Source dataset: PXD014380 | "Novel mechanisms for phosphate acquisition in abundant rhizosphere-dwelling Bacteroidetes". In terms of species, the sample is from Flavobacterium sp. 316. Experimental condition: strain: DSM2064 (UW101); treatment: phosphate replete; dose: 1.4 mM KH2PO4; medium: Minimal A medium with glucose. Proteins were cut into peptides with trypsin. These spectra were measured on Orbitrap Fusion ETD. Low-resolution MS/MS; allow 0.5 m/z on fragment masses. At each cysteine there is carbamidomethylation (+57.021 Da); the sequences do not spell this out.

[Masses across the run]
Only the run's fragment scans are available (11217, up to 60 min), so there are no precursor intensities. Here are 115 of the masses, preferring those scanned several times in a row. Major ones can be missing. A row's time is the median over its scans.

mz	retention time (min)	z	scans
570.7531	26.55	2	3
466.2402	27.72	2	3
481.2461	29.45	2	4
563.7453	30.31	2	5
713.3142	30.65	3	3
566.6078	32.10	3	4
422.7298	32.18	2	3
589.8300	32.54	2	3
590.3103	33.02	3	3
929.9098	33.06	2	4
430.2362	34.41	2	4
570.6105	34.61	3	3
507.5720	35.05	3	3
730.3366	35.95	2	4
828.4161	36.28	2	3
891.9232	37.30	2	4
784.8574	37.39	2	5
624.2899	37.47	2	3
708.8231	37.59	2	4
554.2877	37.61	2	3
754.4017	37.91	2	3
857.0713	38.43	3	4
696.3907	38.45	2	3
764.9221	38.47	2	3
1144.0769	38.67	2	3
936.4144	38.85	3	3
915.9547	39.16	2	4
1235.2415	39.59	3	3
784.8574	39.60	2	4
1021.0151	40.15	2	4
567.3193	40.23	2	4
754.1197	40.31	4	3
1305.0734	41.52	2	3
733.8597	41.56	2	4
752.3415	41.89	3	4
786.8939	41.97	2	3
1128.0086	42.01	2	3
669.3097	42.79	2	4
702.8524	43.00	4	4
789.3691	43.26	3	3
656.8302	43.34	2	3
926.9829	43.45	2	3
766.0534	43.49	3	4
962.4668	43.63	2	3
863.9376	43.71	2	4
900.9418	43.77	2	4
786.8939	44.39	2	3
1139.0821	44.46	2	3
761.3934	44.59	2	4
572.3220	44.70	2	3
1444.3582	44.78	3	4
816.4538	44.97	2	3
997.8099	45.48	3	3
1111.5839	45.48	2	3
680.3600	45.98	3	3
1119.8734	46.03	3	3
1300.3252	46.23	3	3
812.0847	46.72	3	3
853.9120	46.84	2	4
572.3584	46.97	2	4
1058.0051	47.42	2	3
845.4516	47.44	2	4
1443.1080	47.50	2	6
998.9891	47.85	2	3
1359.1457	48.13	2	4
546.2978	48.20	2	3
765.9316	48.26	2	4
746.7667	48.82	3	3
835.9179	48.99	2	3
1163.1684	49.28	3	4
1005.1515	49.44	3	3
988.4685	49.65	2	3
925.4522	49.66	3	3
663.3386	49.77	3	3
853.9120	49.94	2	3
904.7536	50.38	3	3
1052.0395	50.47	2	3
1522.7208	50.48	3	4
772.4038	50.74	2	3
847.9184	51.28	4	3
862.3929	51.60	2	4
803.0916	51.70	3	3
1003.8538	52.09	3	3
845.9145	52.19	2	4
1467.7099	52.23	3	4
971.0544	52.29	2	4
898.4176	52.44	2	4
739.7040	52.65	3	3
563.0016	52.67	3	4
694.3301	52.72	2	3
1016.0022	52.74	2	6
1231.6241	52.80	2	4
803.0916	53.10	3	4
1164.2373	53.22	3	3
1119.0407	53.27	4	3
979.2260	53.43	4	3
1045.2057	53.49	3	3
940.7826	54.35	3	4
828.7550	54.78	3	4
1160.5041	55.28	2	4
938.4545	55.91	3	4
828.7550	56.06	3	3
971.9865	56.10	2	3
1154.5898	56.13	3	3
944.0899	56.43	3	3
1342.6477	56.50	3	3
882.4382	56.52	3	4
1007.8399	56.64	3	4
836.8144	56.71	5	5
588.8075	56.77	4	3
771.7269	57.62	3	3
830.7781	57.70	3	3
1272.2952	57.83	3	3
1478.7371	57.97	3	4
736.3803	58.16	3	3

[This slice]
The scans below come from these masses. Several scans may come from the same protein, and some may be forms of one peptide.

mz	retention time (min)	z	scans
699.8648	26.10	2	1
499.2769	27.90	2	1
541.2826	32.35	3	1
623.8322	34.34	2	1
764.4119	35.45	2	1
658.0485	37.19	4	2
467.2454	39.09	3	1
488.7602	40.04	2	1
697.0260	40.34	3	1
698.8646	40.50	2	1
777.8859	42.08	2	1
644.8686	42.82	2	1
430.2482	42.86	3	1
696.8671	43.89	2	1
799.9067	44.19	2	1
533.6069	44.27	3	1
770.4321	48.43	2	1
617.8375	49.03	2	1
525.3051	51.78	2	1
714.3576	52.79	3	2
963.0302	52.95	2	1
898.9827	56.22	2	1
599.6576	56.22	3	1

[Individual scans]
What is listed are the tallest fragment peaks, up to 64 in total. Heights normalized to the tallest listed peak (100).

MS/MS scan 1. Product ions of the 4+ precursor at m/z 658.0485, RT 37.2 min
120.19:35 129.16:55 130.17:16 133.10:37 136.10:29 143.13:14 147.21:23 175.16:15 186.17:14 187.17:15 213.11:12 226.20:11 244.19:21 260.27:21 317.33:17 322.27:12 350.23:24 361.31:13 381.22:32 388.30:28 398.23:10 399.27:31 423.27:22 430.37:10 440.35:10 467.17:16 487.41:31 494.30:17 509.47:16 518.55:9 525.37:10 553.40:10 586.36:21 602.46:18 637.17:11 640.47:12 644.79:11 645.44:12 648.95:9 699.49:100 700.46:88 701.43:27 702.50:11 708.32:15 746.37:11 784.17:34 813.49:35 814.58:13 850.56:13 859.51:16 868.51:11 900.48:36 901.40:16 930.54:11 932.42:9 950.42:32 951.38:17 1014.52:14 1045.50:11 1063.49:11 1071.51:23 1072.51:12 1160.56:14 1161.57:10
Candidate sequences:
  FGGKDTDGDGIYDKDDACPDVAGLK: 99%
Protein: Outer membrane porin F (oprF_1, A0AAC9CZF7, Flavobacterium anhuiense)
Labelled peaks: 147.21 is y1, 260.27 is y2, 317.33 is y3, 388.30 is y4, 487.41 is y5, 602.46 is y6, 699.49 is y7, 350.23 is y7^2, 859.51 is y8, 930.54 is y9, 1160.56 is y11, 644.79 is y12^2, 784.17 is y14^2, 361.31 is b7^2, 950.42 is b10, 1063.49 is b11, 850.56 is b16^2, 1014.52 is b19^2, 129.16 is y1-H2O, 187.17 is b2-H2O, 932.42 is b10-H2O, 244.19 is b3-H2O or y5^2, 430.37 is y8^2 or y12^3, 1045.50 is y10 or b11-H2O, 120.19 is imm. F, 136.10 is imm. Y, 951.38 is b10 M+1, 1161.57 is y11 M+1

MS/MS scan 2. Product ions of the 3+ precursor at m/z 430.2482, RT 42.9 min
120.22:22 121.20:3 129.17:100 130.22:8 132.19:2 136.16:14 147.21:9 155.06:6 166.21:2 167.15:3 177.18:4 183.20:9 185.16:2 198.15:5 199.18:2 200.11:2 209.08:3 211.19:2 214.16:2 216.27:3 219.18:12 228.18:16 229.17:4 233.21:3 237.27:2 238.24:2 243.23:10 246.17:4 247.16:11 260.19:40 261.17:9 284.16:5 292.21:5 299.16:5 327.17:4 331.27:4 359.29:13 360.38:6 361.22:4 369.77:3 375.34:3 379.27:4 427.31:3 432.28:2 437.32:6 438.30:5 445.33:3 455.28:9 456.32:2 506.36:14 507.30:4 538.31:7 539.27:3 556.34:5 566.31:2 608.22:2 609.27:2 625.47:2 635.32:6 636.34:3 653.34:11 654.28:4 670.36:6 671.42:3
Candidate sequences:
  KYYTNIFVKL: 99%
Protein: Cysteine-rich secretory protein family protein (SAMN02927916_2546, A0ABY0LSF8, Flavobacterium anhuiense)
Labelled peaks: 132.19 is y1, 260.19 is y2, 359.29 is y3, 506.36 is y4, 292.21 is b2, 455.28 is b3, 228.18 is b3^2, 556.34 is b4, 670.36 is b5, 243.23 is y2-NH3, 538.31 is b4-H2O, 653.34 is b5-NH3, 427.31 is a3, 120.22 is imm. F, 136.16 is imm. Y, 456.32 is b3 M+1, 507.30 is y4 M+1, 654.28 is b5-NH3 M+1, 671.42 is b5 M+1

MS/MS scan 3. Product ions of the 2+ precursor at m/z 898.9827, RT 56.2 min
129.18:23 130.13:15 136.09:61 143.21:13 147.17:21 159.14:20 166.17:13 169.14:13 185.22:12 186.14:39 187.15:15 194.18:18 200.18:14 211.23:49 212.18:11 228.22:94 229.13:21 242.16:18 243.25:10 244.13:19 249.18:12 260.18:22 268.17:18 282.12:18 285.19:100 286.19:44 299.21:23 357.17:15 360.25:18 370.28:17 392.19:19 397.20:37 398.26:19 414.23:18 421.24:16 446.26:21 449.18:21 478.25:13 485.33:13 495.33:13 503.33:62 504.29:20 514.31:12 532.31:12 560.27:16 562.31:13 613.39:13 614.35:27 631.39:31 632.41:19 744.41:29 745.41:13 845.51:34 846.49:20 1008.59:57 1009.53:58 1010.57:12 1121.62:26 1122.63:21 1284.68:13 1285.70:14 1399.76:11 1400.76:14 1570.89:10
Candidate sequences:
  VQGLDYIYTLQGWLK: 65%
  VQGLDYLYTLQGWLK: 30%
I/L variants: identical fragment masses.
Protein: DUF6443 domain-containing protein (UN65_10205, A0AAI8CI82, Flavobacterium columnare)
Labelled peaks (best match): 147.17 is y1, 260.18 is y2, 446.26 is y3, 503.33 is y4, 631.39 is y5, 744.41 is y6, 845.51 is y7, 1008.59 is y8, 1121.62 is y9, 1284.68 is y10, 1399.76 is y11, 228.22 is b2, 285.19 is b3, 398.26 is b4, 129.18 is y1-H2O, 242.16 is y2-H2O, 613.39 is y5-H2O, 614.35 is y5-NH3, 211.23 is b2-NH3, 268.17 is b3-NH3, 495.33 is b5-H2O, 200.18 is a2, 370.28 is a4, 485.33 is a5 or y4-H2O, 136.09 is imm. Y, 159.14 is imm. W, 504.29 is y4 M+1, 745.41 is y6 M+1, 846.49 is y7 M+1, 1122.63 is y9 M+1

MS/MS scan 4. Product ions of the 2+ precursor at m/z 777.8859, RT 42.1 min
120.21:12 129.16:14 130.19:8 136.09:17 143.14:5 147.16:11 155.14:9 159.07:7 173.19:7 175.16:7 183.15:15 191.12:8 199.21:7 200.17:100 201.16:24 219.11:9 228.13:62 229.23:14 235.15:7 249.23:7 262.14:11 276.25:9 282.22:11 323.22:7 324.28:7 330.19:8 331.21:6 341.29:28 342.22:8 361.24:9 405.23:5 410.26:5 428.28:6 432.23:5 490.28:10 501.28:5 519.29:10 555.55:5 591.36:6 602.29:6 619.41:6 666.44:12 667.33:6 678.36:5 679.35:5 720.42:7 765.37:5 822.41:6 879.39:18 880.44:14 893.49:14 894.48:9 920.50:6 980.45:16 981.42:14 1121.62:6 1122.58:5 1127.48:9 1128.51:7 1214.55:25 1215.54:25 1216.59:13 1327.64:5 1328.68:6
Candidate sequences: unassigned

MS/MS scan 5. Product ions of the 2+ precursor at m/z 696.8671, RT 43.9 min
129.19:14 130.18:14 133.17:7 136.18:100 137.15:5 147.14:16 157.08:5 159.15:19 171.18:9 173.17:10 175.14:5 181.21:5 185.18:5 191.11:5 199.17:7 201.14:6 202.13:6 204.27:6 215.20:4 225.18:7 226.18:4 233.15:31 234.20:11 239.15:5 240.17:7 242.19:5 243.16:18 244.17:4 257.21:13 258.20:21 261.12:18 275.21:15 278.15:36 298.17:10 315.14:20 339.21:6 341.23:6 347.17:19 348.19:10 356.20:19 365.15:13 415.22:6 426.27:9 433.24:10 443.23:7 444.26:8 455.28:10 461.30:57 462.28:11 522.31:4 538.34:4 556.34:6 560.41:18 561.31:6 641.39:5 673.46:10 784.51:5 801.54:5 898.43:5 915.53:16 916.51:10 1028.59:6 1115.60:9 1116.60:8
Candidate sequences:
  YNSLNQLVWQK: 99%
Protein: DUF6443 domain-containing protein (UN65_10205, A0AAI8CI82, Flavobacterium columnare)
Labelled peaks: 147.14 is y1, 275.21 is y2, 461.30 is y3, 560.41 is y4, 673.46 is y5, 801.54 is y6, 915.53 is y7, 1028.59 is y8, 1115.60 is y9, 278.15 is b2, 365.15 is b3, 129.19 is y1-H2O, 257.21 is y2-H2O, 258.20 is y2-NH3, 443.23 is y3-H2O, 444.26 is y3-NH3, 784.51 is y6-NH3, 898.43 is y7-NH3, 261.12 is b2-NH3, 347.17 is b3-H2O, 159.15 is imm. W, 462.28 is y3 M+1, 561.31 is y4 M+1, 916.51 is y7 M+1, 1116.60 is y9 M+1

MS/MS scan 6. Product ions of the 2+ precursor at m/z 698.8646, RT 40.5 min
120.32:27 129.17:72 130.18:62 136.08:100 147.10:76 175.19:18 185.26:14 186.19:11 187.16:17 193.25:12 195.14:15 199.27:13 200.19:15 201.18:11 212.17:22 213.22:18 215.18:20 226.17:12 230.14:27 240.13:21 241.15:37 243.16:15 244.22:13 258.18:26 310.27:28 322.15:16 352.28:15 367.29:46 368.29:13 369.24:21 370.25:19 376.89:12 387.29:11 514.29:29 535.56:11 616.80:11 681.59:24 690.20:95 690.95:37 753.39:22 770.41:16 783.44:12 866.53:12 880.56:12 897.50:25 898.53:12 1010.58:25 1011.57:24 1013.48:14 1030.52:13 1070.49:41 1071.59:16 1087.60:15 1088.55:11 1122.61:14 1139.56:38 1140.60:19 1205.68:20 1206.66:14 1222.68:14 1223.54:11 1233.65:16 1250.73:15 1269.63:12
Candidate sequences:
  QEELNRIFGYK: 50%
  QEELNRLFGYK: 50%
I/L variants: identical fragment masses.
Protein: DUF6443 domain-containing protein (UN65_10205, A0AAI8CI82, Flavobacterium columnare)
Labelled peaks (best match): 147.10 is y1, 310.27 is y2, 367.29 is y3, 514.29 is y4, 783.44 is y6, 897.50 is y7, 1010.58 is y8, 1139.56 is y9, 258.18 is b2, 387.29 is b3, 770.41 is b6, 1030.52 is b8, 1087.60 is b9, 1250.73 is b10, 129.17 is y1-H2O, 1122.61 is y9-NH3, 240.13 is b2-H2O, 241.15 is b2-NH3, 369.24 is b3-H2O, 753.39 is b6-NH3, 866.53 is b7-NH3, 1013.48 is b8-NH3, 1070.49 is b9-NH3, 1233.65 is b10-NH3, 230.14 is a2, 690.20 is precursor-H2O^2, 136.08 is imm. Y, 368.29 is y3 M+1, 898.53 is y7 M+1, 1071.59 is b9-NH3 M+1, 1088.55 is b9 M+1, 1140.60 is y9 M+1

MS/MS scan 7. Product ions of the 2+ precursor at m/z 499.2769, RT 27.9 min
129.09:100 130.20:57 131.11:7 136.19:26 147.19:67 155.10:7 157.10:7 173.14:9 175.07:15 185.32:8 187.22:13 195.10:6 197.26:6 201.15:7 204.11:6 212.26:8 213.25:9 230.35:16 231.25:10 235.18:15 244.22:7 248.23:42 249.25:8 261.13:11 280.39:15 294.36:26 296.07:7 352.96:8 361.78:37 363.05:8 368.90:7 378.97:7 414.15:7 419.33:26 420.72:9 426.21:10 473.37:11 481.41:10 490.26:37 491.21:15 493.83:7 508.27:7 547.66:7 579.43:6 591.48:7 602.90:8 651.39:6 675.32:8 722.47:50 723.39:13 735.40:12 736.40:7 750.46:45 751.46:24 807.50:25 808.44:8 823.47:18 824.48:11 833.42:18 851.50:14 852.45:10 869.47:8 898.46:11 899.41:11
Candidate sequences:
  VYRAPYTK: 99%
Protein: PKD domain containing protein (NU08_4303, A0A444VSW5, Flavobacterium anhuiense)
Labelled peaks: 147.19 is y1, 248.23 is y2, 508.27 is y4, 579.43 is y5, 735.40 is y6, 898.46 is y7, 419.33 is b3, 294.36 is b5^2, 750.46 is b6, 851.50 is b7, 129.09 is y1-H2O, 473.37 is b4-NH3, 833.42 is b7-H2O, 235.18 is a2, 823.47 is a7, 136.19 is imm. Y, 736.40 is y6 M+1, 751.46 is b6 M+1, 852.45 is b7 M+1

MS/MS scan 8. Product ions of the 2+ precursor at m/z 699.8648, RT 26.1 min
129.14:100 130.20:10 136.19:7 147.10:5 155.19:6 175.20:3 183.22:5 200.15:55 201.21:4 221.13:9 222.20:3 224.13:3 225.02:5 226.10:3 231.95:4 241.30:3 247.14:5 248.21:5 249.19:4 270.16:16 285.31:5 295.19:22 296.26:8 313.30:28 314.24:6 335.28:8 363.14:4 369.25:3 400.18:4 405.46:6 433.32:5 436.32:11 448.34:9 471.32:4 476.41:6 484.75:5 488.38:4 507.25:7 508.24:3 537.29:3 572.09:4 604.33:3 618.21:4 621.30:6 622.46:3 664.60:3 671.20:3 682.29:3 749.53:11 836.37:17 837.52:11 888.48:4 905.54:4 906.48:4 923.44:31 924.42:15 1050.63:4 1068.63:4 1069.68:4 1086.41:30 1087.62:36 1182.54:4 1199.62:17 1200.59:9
Candidate sequences:
  AKIYSSGANATSTK: 99%
Protein: DUF5723 domain-containing protein (SAMN02927916_1698, A0ABY0LKR1, Flavobacterium anhuiense)
Labelled peaks: 147.10 is y1, 248.21 is y2, 335.28 is y3, 436.32 is y4, 507.25 is y5, 621.30 is y6, 749.53 is y8, 836.37 is y9, 923.44 is y10, 1086.41 is y11, 1199.62 is y12, 664.60 is y13^2, 200.15 is b2, 313.30 is b3, 476.41 is b4, 129.14 is y1-H2O, 604.33 is y6-NH3, 905.54 is y10-H2O, 906.48 is y10-NH3, 1068.63 is y11-H2O, 1182.54 is y12-NH3, 183.22 is b2-NH3, 295.19 is b3-H2O, 285.31 is a3, 448.34 is a4, 136.19 is imm. Y, 508.24 is y5 M+1, 837.52 is y9 M+1, 924.42 is y10 M+1, 1200.59 is y12 M+1

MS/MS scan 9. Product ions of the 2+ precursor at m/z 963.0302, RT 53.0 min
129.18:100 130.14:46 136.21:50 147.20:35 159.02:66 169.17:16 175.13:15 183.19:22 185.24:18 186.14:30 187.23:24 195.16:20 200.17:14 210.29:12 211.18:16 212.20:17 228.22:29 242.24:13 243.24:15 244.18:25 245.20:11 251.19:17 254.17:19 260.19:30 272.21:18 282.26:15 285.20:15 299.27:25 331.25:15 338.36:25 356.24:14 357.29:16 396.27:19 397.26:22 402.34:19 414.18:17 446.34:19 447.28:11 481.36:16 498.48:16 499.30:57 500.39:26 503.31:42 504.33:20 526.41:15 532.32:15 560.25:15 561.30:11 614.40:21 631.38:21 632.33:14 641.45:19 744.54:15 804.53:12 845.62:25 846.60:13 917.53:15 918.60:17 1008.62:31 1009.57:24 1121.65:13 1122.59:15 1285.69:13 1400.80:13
Candidate sequences:
  KVQGLDYLYTLQGWLK: 99%
Protein: a variant or close relative of DUF6443 domain-containing protein (UN65_10205, A0AAI8CI82, Flavobacterium columnare)
Labelled peaks: 147.20 is y1, 260.19 is y2, 446.34 is y3, 503.31 is y4, 631.38 is y5, 744.54 is y6, 845.62 is y7, 1008.62 is y8, 1121.65 is y9, 228.22 is b2, 356.24 is b3, 526.41 is b5, 641.45 is b6, 804.53 is b7, 917.53 is b8, 129.18 is y1-H2O, 242.24 is y2-H2O, 243.24 is y2-NH3, 614.40 is y5-NH3, 210.29 is b2-H2O, 211.18 is b2-NH3, 338.36 is b3-H2O, 396.27 is b4-NH3, 200.17 is a2, 498.48 is a5, 136.21 is imm. Y, 159.02 is imm. W, 846.60 is y7 M+1, 1009.57 is y8 M+1

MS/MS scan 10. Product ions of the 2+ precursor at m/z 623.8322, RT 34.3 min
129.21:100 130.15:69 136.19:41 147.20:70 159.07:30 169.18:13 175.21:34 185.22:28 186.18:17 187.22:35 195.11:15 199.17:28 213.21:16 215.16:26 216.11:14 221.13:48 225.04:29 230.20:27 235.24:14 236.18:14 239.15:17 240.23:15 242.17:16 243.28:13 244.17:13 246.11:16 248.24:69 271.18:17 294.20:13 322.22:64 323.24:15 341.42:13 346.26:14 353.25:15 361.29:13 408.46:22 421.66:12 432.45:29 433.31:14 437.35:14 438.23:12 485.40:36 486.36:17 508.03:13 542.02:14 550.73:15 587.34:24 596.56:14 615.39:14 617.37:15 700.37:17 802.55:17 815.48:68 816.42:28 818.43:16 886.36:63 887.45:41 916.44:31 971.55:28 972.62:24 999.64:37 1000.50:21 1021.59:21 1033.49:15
Candidate sequences:
  NRQGMIDALTK: 99%
Protein: Dipeptidyl-peptidase (BB050_02099, A0AAC9GI62, Flavobacterium anhuiense)
Labelled peaks: 147.20 is y1, 248.24 is y2, 361.29 is y3, 432.45 is y4, 271.18 is b2, 587.34 is b5, 700.37 is b6, 815.48 is b7, 408.46 is b7^2, 886.36 is b8, 999.64 is b9, 129.21 is y1-H2O, 230.20 is y2-H2O, 971.55 is a9, 816.42 is b7 M+1, 887.45 is b8 M+1, 1000.50 is b9 M+1

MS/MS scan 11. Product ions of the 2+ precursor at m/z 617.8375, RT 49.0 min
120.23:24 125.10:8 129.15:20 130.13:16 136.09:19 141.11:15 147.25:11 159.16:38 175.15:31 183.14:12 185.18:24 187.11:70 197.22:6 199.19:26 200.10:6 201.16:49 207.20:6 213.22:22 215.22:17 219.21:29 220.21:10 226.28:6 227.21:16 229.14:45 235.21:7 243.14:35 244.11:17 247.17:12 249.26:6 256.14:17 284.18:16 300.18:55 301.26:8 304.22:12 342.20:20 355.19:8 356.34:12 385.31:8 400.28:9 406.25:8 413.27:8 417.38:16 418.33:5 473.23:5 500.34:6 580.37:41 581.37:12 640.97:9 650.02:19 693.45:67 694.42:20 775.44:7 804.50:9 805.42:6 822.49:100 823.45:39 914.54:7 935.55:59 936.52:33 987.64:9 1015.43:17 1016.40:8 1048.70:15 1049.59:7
Candidate sequences:
  GELLELYIER: 99%
Protein: Uncharacterized protein (BB050_01623, A0A1G5C2L7, Flavobacterium anhuiense)
Labelled peaks: 175.15 is y1, 304.22 is y2, 417.38 is y3, 580.37 is y4, 693.45 is y5, 822.49 is y6, 935.55 is y7, 1048.70 is y8, 187.11 is b2, 300.18 is b3, 413.27 is b4, 400.28 is y3-NH3, 804.50 is y6-H2O, 914.54 is b8-NH3, 159.16 is a2, 385.31 is a4, 136.09 is imm. Y, 418.33 is y3 M+1, 581.37 is y4 M+1, 694.42 is y5 M+1, 823.45 is y6 M+1, 936.52 is y7 M+1, 1049.59 is y8 M+1

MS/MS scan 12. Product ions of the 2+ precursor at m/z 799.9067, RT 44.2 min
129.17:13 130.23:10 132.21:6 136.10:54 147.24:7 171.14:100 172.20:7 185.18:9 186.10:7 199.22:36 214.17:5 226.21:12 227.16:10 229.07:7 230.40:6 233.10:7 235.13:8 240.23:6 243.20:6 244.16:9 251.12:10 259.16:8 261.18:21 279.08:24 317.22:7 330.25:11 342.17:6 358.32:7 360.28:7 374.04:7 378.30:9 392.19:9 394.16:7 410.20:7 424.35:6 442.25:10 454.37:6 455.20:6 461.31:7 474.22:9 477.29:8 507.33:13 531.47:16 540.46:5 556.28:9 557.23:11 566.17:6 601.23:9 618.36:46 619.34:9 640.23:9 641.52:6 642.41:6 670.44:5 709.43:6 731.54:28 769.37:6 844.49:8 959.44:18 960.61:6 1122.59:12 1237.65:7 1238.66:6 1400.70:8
Candidate sequences:
  VVYDYDLISGNVNK: 99%
Protein: a variant or close relative of DUF6443 domain-containing protein (UN65_10205, A0AAI8CI82, Flavobacterium columnare)
Labelled peaks: 147.24 is y1, 261.18 is y2, 360.28 is y3, 474.22 is y4, 531.47 is y5, 618.36 is y6, 731.54 is y7, 844.49 is y8, 959.44 is y9, 1122.59 is y10, 1237.65 is y11, 1400.70 is y12, 199.22 is b2, 477.29 is b4, 640.23 is b5, 129.17 is y1-H2O, 243.20 is y2-H2O, 244.16 is y2-NH3, 342.17 is y3-H2O, 601.23 is y6-NH3, 171.14 is a2, 136.10 is imm. Y, 619.34 is y6 M+1, 960.61 is y9 M+1, 1238.66 is y11 M+1

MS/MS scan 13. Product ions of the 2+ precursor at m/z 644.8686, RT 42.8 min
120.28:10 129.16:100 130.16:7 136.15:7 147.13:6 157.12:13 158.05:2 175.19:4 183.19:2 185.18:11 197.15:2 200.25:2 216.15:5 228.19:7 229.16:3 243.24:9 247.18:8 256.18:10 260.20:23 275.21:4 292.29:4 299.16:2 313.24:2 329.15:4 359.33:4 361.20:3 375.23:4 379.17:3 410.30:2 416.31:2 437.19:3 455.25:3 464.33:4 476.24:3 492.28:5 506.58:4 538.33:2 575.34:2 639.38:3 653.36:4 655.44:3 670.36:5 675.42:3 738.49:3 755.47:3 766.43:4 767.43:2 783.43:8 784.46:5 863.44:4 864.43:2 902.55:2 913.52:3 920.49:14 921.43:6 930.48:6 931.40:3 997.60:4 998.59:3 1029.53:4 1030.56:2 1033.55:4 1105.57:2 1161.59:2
The same neutral mass as scan 2, at another charge and at about the same time. The peaks in common include that scan's b2, b3, b5, y2 and y3.
Candidate sequences:
  KYYTNIFVKL: 99%
Protein: Cysteine-rich secretory protein family protein (SAMN02927916_2546, A0ABY0LSF8, Flavobacterium anhuiense)
Labelled peaks: 260.20 is y2, 359.33 is y3, 997.60 is y8, 292.29 is b2, 455.25 is b3, 670.36 is b5, 783.43 is b6, 930.48 is b7, 1029.53 is b8, 243.24 is y2-NH3, 275.21 is b2-NH3, 437.19 is b3-H2O, 538.33 is b4-H2O, 653.36 is b5-NH3, 766.43 is b6-NH3, 913.52 is b7-NH3, 755.47 is a6, 120.28 is imm. F, 136.15 is imm. Y, 767.43 is b6-NH3 M+1, 784.46 is b6 M+1, 931.40 is b7 M+1, 998.59 is y8 M+1, 1030.56 is b8 M+1

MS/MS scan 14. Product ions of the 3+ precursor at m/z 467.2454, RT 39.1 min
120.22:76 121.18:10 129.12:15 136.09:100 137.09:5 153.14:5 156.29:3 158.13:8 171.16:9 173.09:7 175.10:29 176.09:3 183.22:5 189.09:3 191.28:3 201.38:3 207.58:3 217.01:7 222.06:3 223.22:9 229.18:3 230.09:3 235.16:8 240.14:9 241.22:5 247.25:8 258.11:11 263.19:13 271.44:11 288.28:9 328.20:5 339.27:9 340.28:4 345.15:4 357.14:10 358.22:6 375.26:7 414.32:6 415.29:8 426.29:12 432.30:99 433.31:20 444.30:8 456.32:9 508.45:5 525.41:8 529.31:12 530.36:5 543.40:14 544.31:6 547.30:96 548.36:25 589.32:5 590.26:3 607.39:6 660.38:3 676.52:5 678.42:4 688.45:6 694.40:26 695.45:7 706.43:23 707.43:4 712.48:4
Candidate sequences:
  KEVVSYFDGSLR: 99%
Protein: DUF6443 domain-containing protein (UN65_10205, A0AAI8CI82, Flavobacterium columnare)
Labelled peaks: 175.10 is y1, 288.28 is y2, 375.26 is y3, 432.30 is y4, 547.30 is y5, 694.40 is y6, 258.11 is b2, 456.32 is b4, 543.40 is b5, 706.43 is b6, 158.13 is y1-NH3, 414.32 is y4-H2O, 415.29 is y4-NH3, 529.31 is y5-H2O, 240.14 is b2-H2O, 339.27 is b3-H2O, 525.41 is b5-H2O, 688.45 is b6-H2O, 120.22 is imm. F, 136.09 is imm. Y, 433.31 is y4 M+1, 544.31 is b5 M+1, 548.36 is y5 M+1, 695.45 is y6 M+1, 707.43 is b6 M+1

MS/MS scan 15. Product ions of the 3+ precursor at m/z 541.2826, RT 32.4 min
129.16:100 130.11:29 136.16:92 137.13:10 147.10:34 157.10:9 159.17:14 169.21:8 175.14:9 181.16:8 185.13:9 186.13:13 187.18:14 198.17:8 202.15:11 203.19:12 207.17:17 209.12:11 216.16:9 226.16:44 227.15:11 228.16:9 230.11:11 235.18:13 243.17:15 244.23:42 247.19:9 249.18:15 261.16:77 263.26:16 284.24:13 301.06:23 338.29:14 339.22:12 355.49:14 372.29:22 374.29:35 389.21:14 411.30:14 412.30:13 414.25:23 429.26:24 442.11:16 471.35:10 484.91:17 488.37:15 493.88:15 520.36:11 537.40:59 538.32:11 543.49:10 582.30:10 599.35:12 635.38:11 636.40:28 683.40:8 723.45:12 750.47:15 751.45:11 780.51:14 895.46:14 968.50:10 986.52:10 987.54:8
Candidate sequences:
  YDAEGNSGILNINLK as its M+1 isotope: 55%
Protein: Outer membrane protein beta-barrel domain-containing protein (BWK62_02150, A0A2D0AI81, Flavobacterium columnare), if the peptide is right
Labelled peaks: 147.10 is y1, 374.29 is y3, 244.23 is y4^2, 414.25 is y7^2, 543.49 is y10^2, 636.40 is y12^2, 129.16 is y1-H2O, 243.17 is y2-NH3, 261.16 is b2-H2O, 136.16 is imm. Y

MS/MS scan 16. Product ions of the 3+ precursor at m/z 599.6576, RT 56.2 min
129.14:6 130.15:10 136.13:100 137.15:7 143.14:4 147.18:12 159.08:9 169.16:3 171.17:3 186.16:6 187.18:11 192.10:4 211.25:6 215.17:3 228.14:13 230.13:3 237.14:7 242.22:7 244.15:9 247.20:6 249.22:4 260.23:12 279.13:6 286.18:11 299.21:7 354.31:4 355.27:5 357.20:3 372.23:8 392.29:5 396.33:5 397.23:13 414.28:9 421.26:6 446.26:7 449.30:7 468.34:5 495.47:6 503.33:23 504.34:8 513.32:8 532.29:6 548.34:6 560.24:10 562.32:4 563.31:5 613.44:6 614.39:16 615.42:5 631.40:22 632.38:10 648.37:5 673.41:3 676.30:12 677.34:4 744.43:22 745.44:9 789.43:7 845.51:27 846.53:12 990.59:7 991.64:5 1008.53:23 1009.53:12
Candidate sequences:
  VQGLDYIYTLQGWLK: 65%
  VQGLDYLYTLQGWLK: 30%
I/L variants: identical fragment masses.
Protein: DUF6443 domain-containing protein (UN65_10205, A0AAI8CI82, Flavobacterium columnare)
Labelled peaks (best match): 147.18 is y1, 260.23 is y2, 446.26 is y3, 503.33 is y4, 631.40 is y5, 744.43 is y6, 845.51 is y7, 1008.53 is y8, 228.14 is b2, 513.32 is b5, 676.30 is b6, 789.43 is b7, 129.14 is y1-H2O, 130.15 is y1-NH3, 242.22 is y2-H2O, 613.44 is y5-H2O, 614.39 is y5-NH3, 414.28 is y7-H2O^2, 990.59 is y8-H2O, 136.13 is imm. Y, 159.08 is imm. W, 504.34 is y4 M+1, 615.42 is y5-NH3 M+1, 632.38 is y5 M+1, 677.34 is b6 M+1, 745.44 is y6 M+1, 846.53 is y7 M+1, 991.64 is y8-H2O M+1, 1009.53 is y8 M+1

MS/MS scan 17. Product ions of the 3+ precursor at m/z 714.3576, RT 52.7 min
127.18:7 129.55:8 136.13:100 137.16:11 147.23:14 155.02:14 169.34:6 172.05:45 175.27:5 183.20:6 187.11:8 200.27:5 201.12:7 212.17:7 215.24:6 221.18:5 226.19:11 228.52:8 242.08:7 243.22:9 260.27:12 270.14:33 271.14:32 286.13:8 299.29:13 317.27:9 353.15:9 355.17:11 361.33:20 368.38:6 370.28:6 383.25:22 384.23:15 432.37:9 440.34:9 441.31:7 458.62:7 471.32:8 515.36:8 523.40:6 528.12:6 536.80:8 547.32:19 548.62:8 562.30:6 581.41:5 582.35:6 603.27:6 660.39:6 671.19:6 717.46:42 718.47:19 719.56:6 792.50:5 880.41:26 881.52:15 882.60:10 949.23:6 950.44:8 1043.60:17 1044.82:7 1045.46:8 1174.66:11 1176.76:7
Candidate sequences: unknown

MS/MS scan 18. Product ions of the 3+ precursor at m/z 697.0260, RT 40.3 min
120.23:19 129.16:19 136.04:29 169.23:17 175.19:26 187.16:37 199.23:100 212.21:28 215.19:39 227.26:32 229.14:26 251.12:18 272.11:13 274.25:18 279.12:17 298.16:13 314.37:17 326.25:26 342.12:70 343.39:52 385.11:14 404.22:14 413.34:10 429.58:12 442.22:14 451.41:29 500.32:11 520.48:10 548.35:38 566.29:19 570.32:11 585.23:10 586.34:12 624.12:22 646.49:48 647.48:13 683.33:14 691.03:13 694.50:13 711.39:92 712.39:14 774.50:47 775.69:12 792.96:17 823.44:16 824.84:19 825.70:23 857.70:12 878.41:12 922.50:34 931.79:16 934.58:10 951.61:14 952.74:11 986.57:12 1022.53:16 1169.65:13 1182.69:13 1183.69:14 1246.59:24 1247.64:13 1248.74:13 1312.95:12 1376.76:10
Candidate sequences:
  IIDVTGDEPVEMKGYVPAR: 90%
Protein: 2,3,4,5-tetrahydropyridine-2,6-dicarboxylate N-succinyltransferase (dapD, A0AAC9D0A7, Flavobacterium anhuiense)
Labelled peaks: 175.19 is y1, 343.39 is y3, 442.22 is y4, 1246.59 is y11, 624.12 is y11^2, 774.50 is y14^2, 227.26 is b2, 342.12 is b3, 520.48 is b10^2, 585.23 is b11^2, 922.50 is b17^2, 229.14 is y2-NH3, 326.25 is y3-NH3, 199.23 is a2, 824.84 is b15^2 or y15^2, 136.04 is imm. Y, 1247.64 is y11 M+1

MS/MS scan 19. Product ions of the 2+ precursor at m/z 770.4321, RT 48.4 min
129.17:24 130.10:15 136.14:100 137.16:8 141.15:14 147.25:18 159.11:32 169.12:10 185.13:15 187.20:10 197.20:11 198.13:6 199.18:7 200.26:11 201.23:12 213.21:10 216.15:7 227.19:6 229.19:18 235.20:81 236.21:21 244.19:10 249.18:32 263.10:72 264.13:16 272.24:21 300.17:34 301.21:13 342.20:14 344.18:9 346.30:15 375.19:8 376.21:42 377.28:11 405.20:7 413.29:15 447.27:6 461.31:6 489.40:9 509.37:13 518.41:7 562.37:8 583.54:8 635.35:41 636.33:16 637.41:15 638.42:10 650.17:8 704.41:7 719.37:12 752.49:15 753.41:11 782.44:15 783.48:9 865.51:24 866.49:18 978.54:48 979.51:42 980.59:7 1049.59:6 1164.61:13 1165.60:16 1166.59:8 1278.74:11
Candidate sequences:
  YVLWIIDKYAGAK: 99%
Protein: Dipeptidyl-peptidase (BB050_02099, A0AAC9GI62, Flavobacterium anhuiense)
Labelled peaks: 147.25 is y1, 346.30 is y4, 509.37 is y5, 752.49 is y7, 865.51 is y8, 978.54 is y9, 1164.61 is y10, 263.10 is b2, 376.21 is b3, 562.37 is b4, 129.17 is y1-H2O, 200.26 is y2-H2O, 201.23 is y2-NH3, 235.20 is a2, 159.11 is imm. W, 377.28 is b3 M+1

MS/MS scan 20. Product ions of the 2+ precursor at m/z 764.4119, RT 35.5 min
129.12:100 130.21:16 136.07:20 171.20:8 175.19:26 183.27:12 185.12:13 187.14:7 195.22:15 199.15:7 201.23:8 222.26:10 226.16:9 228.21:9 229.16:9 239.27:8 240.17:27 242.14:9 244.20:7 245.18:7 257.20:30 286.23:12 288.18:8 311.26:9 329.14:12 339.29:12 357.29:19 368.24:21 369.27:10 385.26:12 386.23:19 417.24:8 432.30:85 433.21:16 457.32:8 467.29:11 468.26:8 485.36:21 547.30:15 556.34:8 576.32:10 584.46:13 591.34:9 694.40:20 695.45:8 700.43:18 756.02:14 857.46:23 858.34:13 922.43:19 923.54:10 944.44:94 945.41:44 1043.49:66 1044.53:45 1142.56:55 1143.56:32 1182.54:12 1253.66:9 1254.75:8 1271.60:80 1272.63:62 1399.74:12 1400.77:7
Against scan 14, the neutral mass is about 128.09 Da heavier. Shared peaks include that scan's y1, y2, y4, y5 and y6. Moved by the same mass: that scan's b2 to 386.23 (b3 here), b4 to 584.46 (b5 here).
Candidate sequences:
  KKEVVSYFDGSLR: 99%
Protein: DUF6443 domain-containing protein (UN65_10205, A0AAI8CI82, Flavobacterium columnare)
Labelled peaks: 175.19 is y1, 288.18 is y2, 432.30 is y4, 547.30 is y5, 694.40 is y6, 857.46 is y7, 944.44 is y8, 1043.49 is y9, 1142.56 is y10, 1271.60 is y11, 1399.74 is y12, 700.43 is y12^2, 257.20 is b2, 386.23 is b3, 485.36 is b4, 584.46 is b5, 357.29 is y3-H2O, 1253.66 is y11-H2O, 239.27 is b2-H2O, 240.17 is b2-NH3, 368.24 is b3-H2O, 467.29 is b4-H2O, 229.16 is a2, 457.32 is a4, 556.34 is a5, 136.07 is imm. Y, 433.21 is y4 M+1, 695.45 is y6 M+1, 858.34 is y7 M+1, 945.41 is y8 M+1, 1044.53 is y9 M+1, 1143.56 is y10 M+1, 1254.75 is y11-H2O M+1, 1272.63 is y11 M+1, 1400.77 is y12 M+1

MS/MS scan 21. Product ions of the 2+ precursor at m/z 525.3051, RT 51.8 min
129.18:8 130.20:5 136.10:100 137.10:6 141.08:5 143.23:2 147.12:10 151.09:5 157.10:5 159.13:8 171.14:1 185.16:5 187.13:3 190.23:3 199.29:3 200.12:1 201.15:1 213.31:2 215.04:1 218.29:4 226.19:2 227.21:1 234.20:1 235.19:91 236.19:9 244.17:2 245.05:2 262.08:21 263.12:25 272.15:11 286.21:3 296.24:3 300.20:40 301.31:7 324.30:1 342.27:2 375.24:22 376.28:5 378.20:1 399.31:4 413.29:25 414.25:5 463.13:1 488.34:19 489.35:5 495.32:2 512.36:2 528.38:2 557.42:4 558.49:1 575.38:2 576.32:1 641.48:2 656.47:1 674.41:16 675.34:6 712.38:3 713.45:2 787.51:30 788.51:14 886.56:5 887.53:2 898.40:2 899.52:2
Compared with scan 19, this peptide measures about 490.25 Da lighter. Shared peaks include scan 19's b2, b3 and y1. Moved by the same mass: scan 19's y7 to 262.08 (y2 here), y8 to 375.24 (y3 here), y9 to 488.34 (y4 here), y10 to 674.41 (y5 here).
Candidate sequences:
  YVLWIIDK: 99%
Protein: Dipeptidyl-peptidase (BB050_02099, A0AAC9GI62, Flavobacterium anhuiense)
Labelled peaks: 147.12 is y1, 262.08 is y2, 375.24 is y3, 488.34 is y4, 674.41 is y5, 787.51 is y6, 886.56 is y7, 263.12 is b2, 376.28 is b3, 788.51 is b6, 129.18 is y1-H2O, 244.17 is y2-H2O, 235.19 is a2, 159.13 is imm. W, 489.35 is y4 M+1, 887.53 is y7 M+1

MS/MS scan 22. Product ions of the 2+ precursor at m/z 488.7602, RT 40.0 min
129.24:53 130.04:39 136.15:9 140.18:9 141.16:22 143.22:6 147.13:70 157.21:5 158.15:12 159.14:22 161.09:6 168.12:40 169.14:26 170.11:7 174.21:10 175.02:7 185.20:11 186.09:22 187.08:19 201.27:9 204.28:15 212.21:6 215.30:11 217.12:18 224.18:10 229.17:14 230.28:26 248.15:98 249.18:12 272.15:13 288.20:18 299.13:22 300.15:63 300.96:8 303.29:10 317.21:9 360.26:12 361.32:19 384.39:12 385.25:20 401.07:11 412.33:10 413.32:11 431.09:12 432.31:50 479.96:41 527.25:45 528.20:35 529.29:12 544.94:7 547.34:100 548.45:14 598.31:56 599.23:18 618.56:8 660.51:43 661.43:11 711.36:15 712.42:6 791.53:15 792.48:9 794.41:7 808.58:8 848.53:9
Relative to scan 10, this peptide measures about 270.14 Da lighter. Recurring here: scan 10's y1, y2, y3 and y4. Moved by the same mass: scan 10's b5 to 317.21 (b3 here).
Candidate sequences:
  QGMIDALTK: 99%
Protein: Dipeptidyl-peptidase (BB050_02099, A0AAC9GI62, Flavobacterium anhuiense)
Labelled peaks: 147.13 is y1, 248.15 is y2, 361.32 is y3, 432.31 is y4, 547.34 is y5, 660.51 is y6, 791.53 is y7, 848.53 is y8, 186.09 is b2, 317.21 is b3, 168.12 is b2-H2O, 299.13 is b3-H2O, 300.15 is b3-NH3, 527.25 is b5-H2O, 598.31 is b6-H2O, 711.36 is b7-H2O, 158.15 is a2, 479.96 is precursor-H2O^2, 548.45 is y5 M+1, 661.43 is y6 M+1, 792.48 is y7 M+1

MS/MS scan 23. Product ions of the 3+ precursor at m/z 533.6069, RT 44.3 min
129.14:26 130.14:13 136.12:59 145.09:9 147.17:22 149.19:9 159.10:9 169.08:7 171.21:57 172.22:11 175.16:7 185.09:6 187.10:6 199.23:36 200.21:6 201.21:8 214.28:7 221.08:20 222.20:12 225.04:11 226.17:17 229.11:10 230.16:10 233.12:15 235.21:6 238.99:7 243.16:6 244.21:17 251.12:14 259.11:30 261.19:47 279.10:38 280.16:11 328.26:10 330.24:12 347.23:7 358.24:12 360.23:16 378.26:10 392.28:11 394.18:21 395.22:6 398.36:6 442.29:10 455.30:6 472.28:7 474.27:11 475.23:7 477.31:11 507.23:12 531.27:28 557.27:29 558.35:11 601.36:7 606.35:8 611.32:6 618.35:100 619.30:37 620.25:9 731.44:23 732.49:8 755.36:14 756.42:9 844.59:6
The same neutral mass as scan 12, in a different charge state and at about the same time. Shared peaks include scan 12's y1, y2, y3, y4, y5, y6, y7 and y8.
Candidate sequences:
  VVYDYDLISGNVNK: 99%
Protein: a variant or close relative of DUF6443 domain-containing protein (UN65_10205, A0AAI8CI82, Flavobacterium columnare)
Labelled peaks: 147.17 is y1, 261.19 is y2, 360.23 is y3, 474.27 is y4, 531.27 is y5, 618.35 is y6, 731.44 is y7, 844.59 is y8, 199.23 is b2, 477.31 is b4, 755.36 is b6, 129.14 is y1-H2O, 243.16 is y2-H2O, 244.21 is y2-NH3, 601.36 is y6-NH3, 171.21 is a2, 136.12 is imm. Y, 732.49 is y7 M+1, 756.42 is b6 M+1

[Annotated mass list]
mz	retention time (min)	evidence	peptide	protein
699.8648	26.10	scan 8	AKIYSSGANATSTK	DUF5723 domain-containing protein (A0ABY0LKR1)
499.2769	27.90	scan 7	VYRAPYTK	PKD domain containing protein (A0A444VSW5)
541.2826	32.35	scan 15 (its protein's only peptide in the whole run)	YDAEGNSGILNINLK as its M+1 isotope (uncertain)	Outer membrane protein beta-barrel domain-containing protein (A0A2D0AI81), if the peptide is right (rests on one peptide)
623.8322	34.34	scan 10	NRQGMIDALTK	Dipeptidyl-peptidase (A0AAC9GI62)
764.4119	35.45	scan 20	KKEVVSYFDGSLR	DUF6443 domain-containing protein (A0AAI8CI82)
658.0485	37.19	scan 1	FGGKDTDGDGIYDKDDACPDVAGLK	Outer membrane porin F (A0AAC9CZF7)
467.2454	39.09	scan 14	KEVVSYFDGSLR	DUF6443 domain-containing protein (A0AAI8CI82)
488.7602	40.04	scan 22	QGMIDALTK	Dipeptidyl-peptidase (A0AAC9GI62)
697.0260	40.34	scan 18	IIDVTGDEPVEMKGYVPAR	dapD
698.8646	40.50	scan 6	QEELNRIFGYK (I or L uncertain)	DUF6443 domain-containing protein (A0AAI8CI82)
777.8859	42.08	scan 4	unknown	-
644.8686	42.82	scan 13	KYYTNIFVKL	Cysteine-rich secretory protein family protein (A0ABY0LSF8)
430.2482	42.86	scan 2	KYYTNIFVKL	Cysteine-rich secretory protein family protein (A0ABY0LSF8)
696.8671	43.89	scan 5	YNSLNQLVWQK	DUF6443 domain-containing protein (A0AAI8CI82)
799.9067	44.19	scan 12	VVYDYDLISGNVNK	a variant or close relative of DUF6443 domain-containing protein (A0AAI8CI82)
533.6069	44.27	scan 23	VVYDYDLISGNVNK	a variant or close relative of DUF6443 domain-containing protein (A0AAI8CI82)
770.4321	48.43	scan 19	YVLWIIDKYAGAK	Dipeptidyl-peptidase (A0AAC9GI62)
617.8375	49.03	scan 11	GELLELYIER	Uncharacterized protein (A0A1G5C2L7)
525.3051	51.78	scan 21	YVLWIIDK	Dipeptidyl-peptidase (A0AAC9GI62)
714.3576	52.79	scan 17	unknown	-
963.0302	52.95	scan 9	KVQGLDYLYTLQGWLK	a variant or close relative of DUF6443 domain-containing protein (A0AAI8CI82)
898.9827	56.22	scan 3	VQGLDYIYTLQGWLK (I or L uncertain)	DUF6443 domain-containing protein (A0AAI8CI82)
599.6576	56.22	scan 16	VQGLDYIYTLQGWLK (I or L uncertain)	DUF6443 domain-containing protein (A0AAI8CI82)

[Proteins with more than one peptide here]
- Scans 3, 5, 6, 9, 12, 14, 16, 20 and 23: 7 peptides of DUF6443 domain-containing protein (UN65_10205, A0AAI8CI82, Flavobacterium columnare) or of its close relatives.
- Scans 10, 19, 21 and 22: 4 peptides of Dipeptidyl-peptidase (BB050_02099, A0AAC9GI62, Flavobacterium anhuiense). These scans cover residues 330-340 and 692-704 of its 714 residues.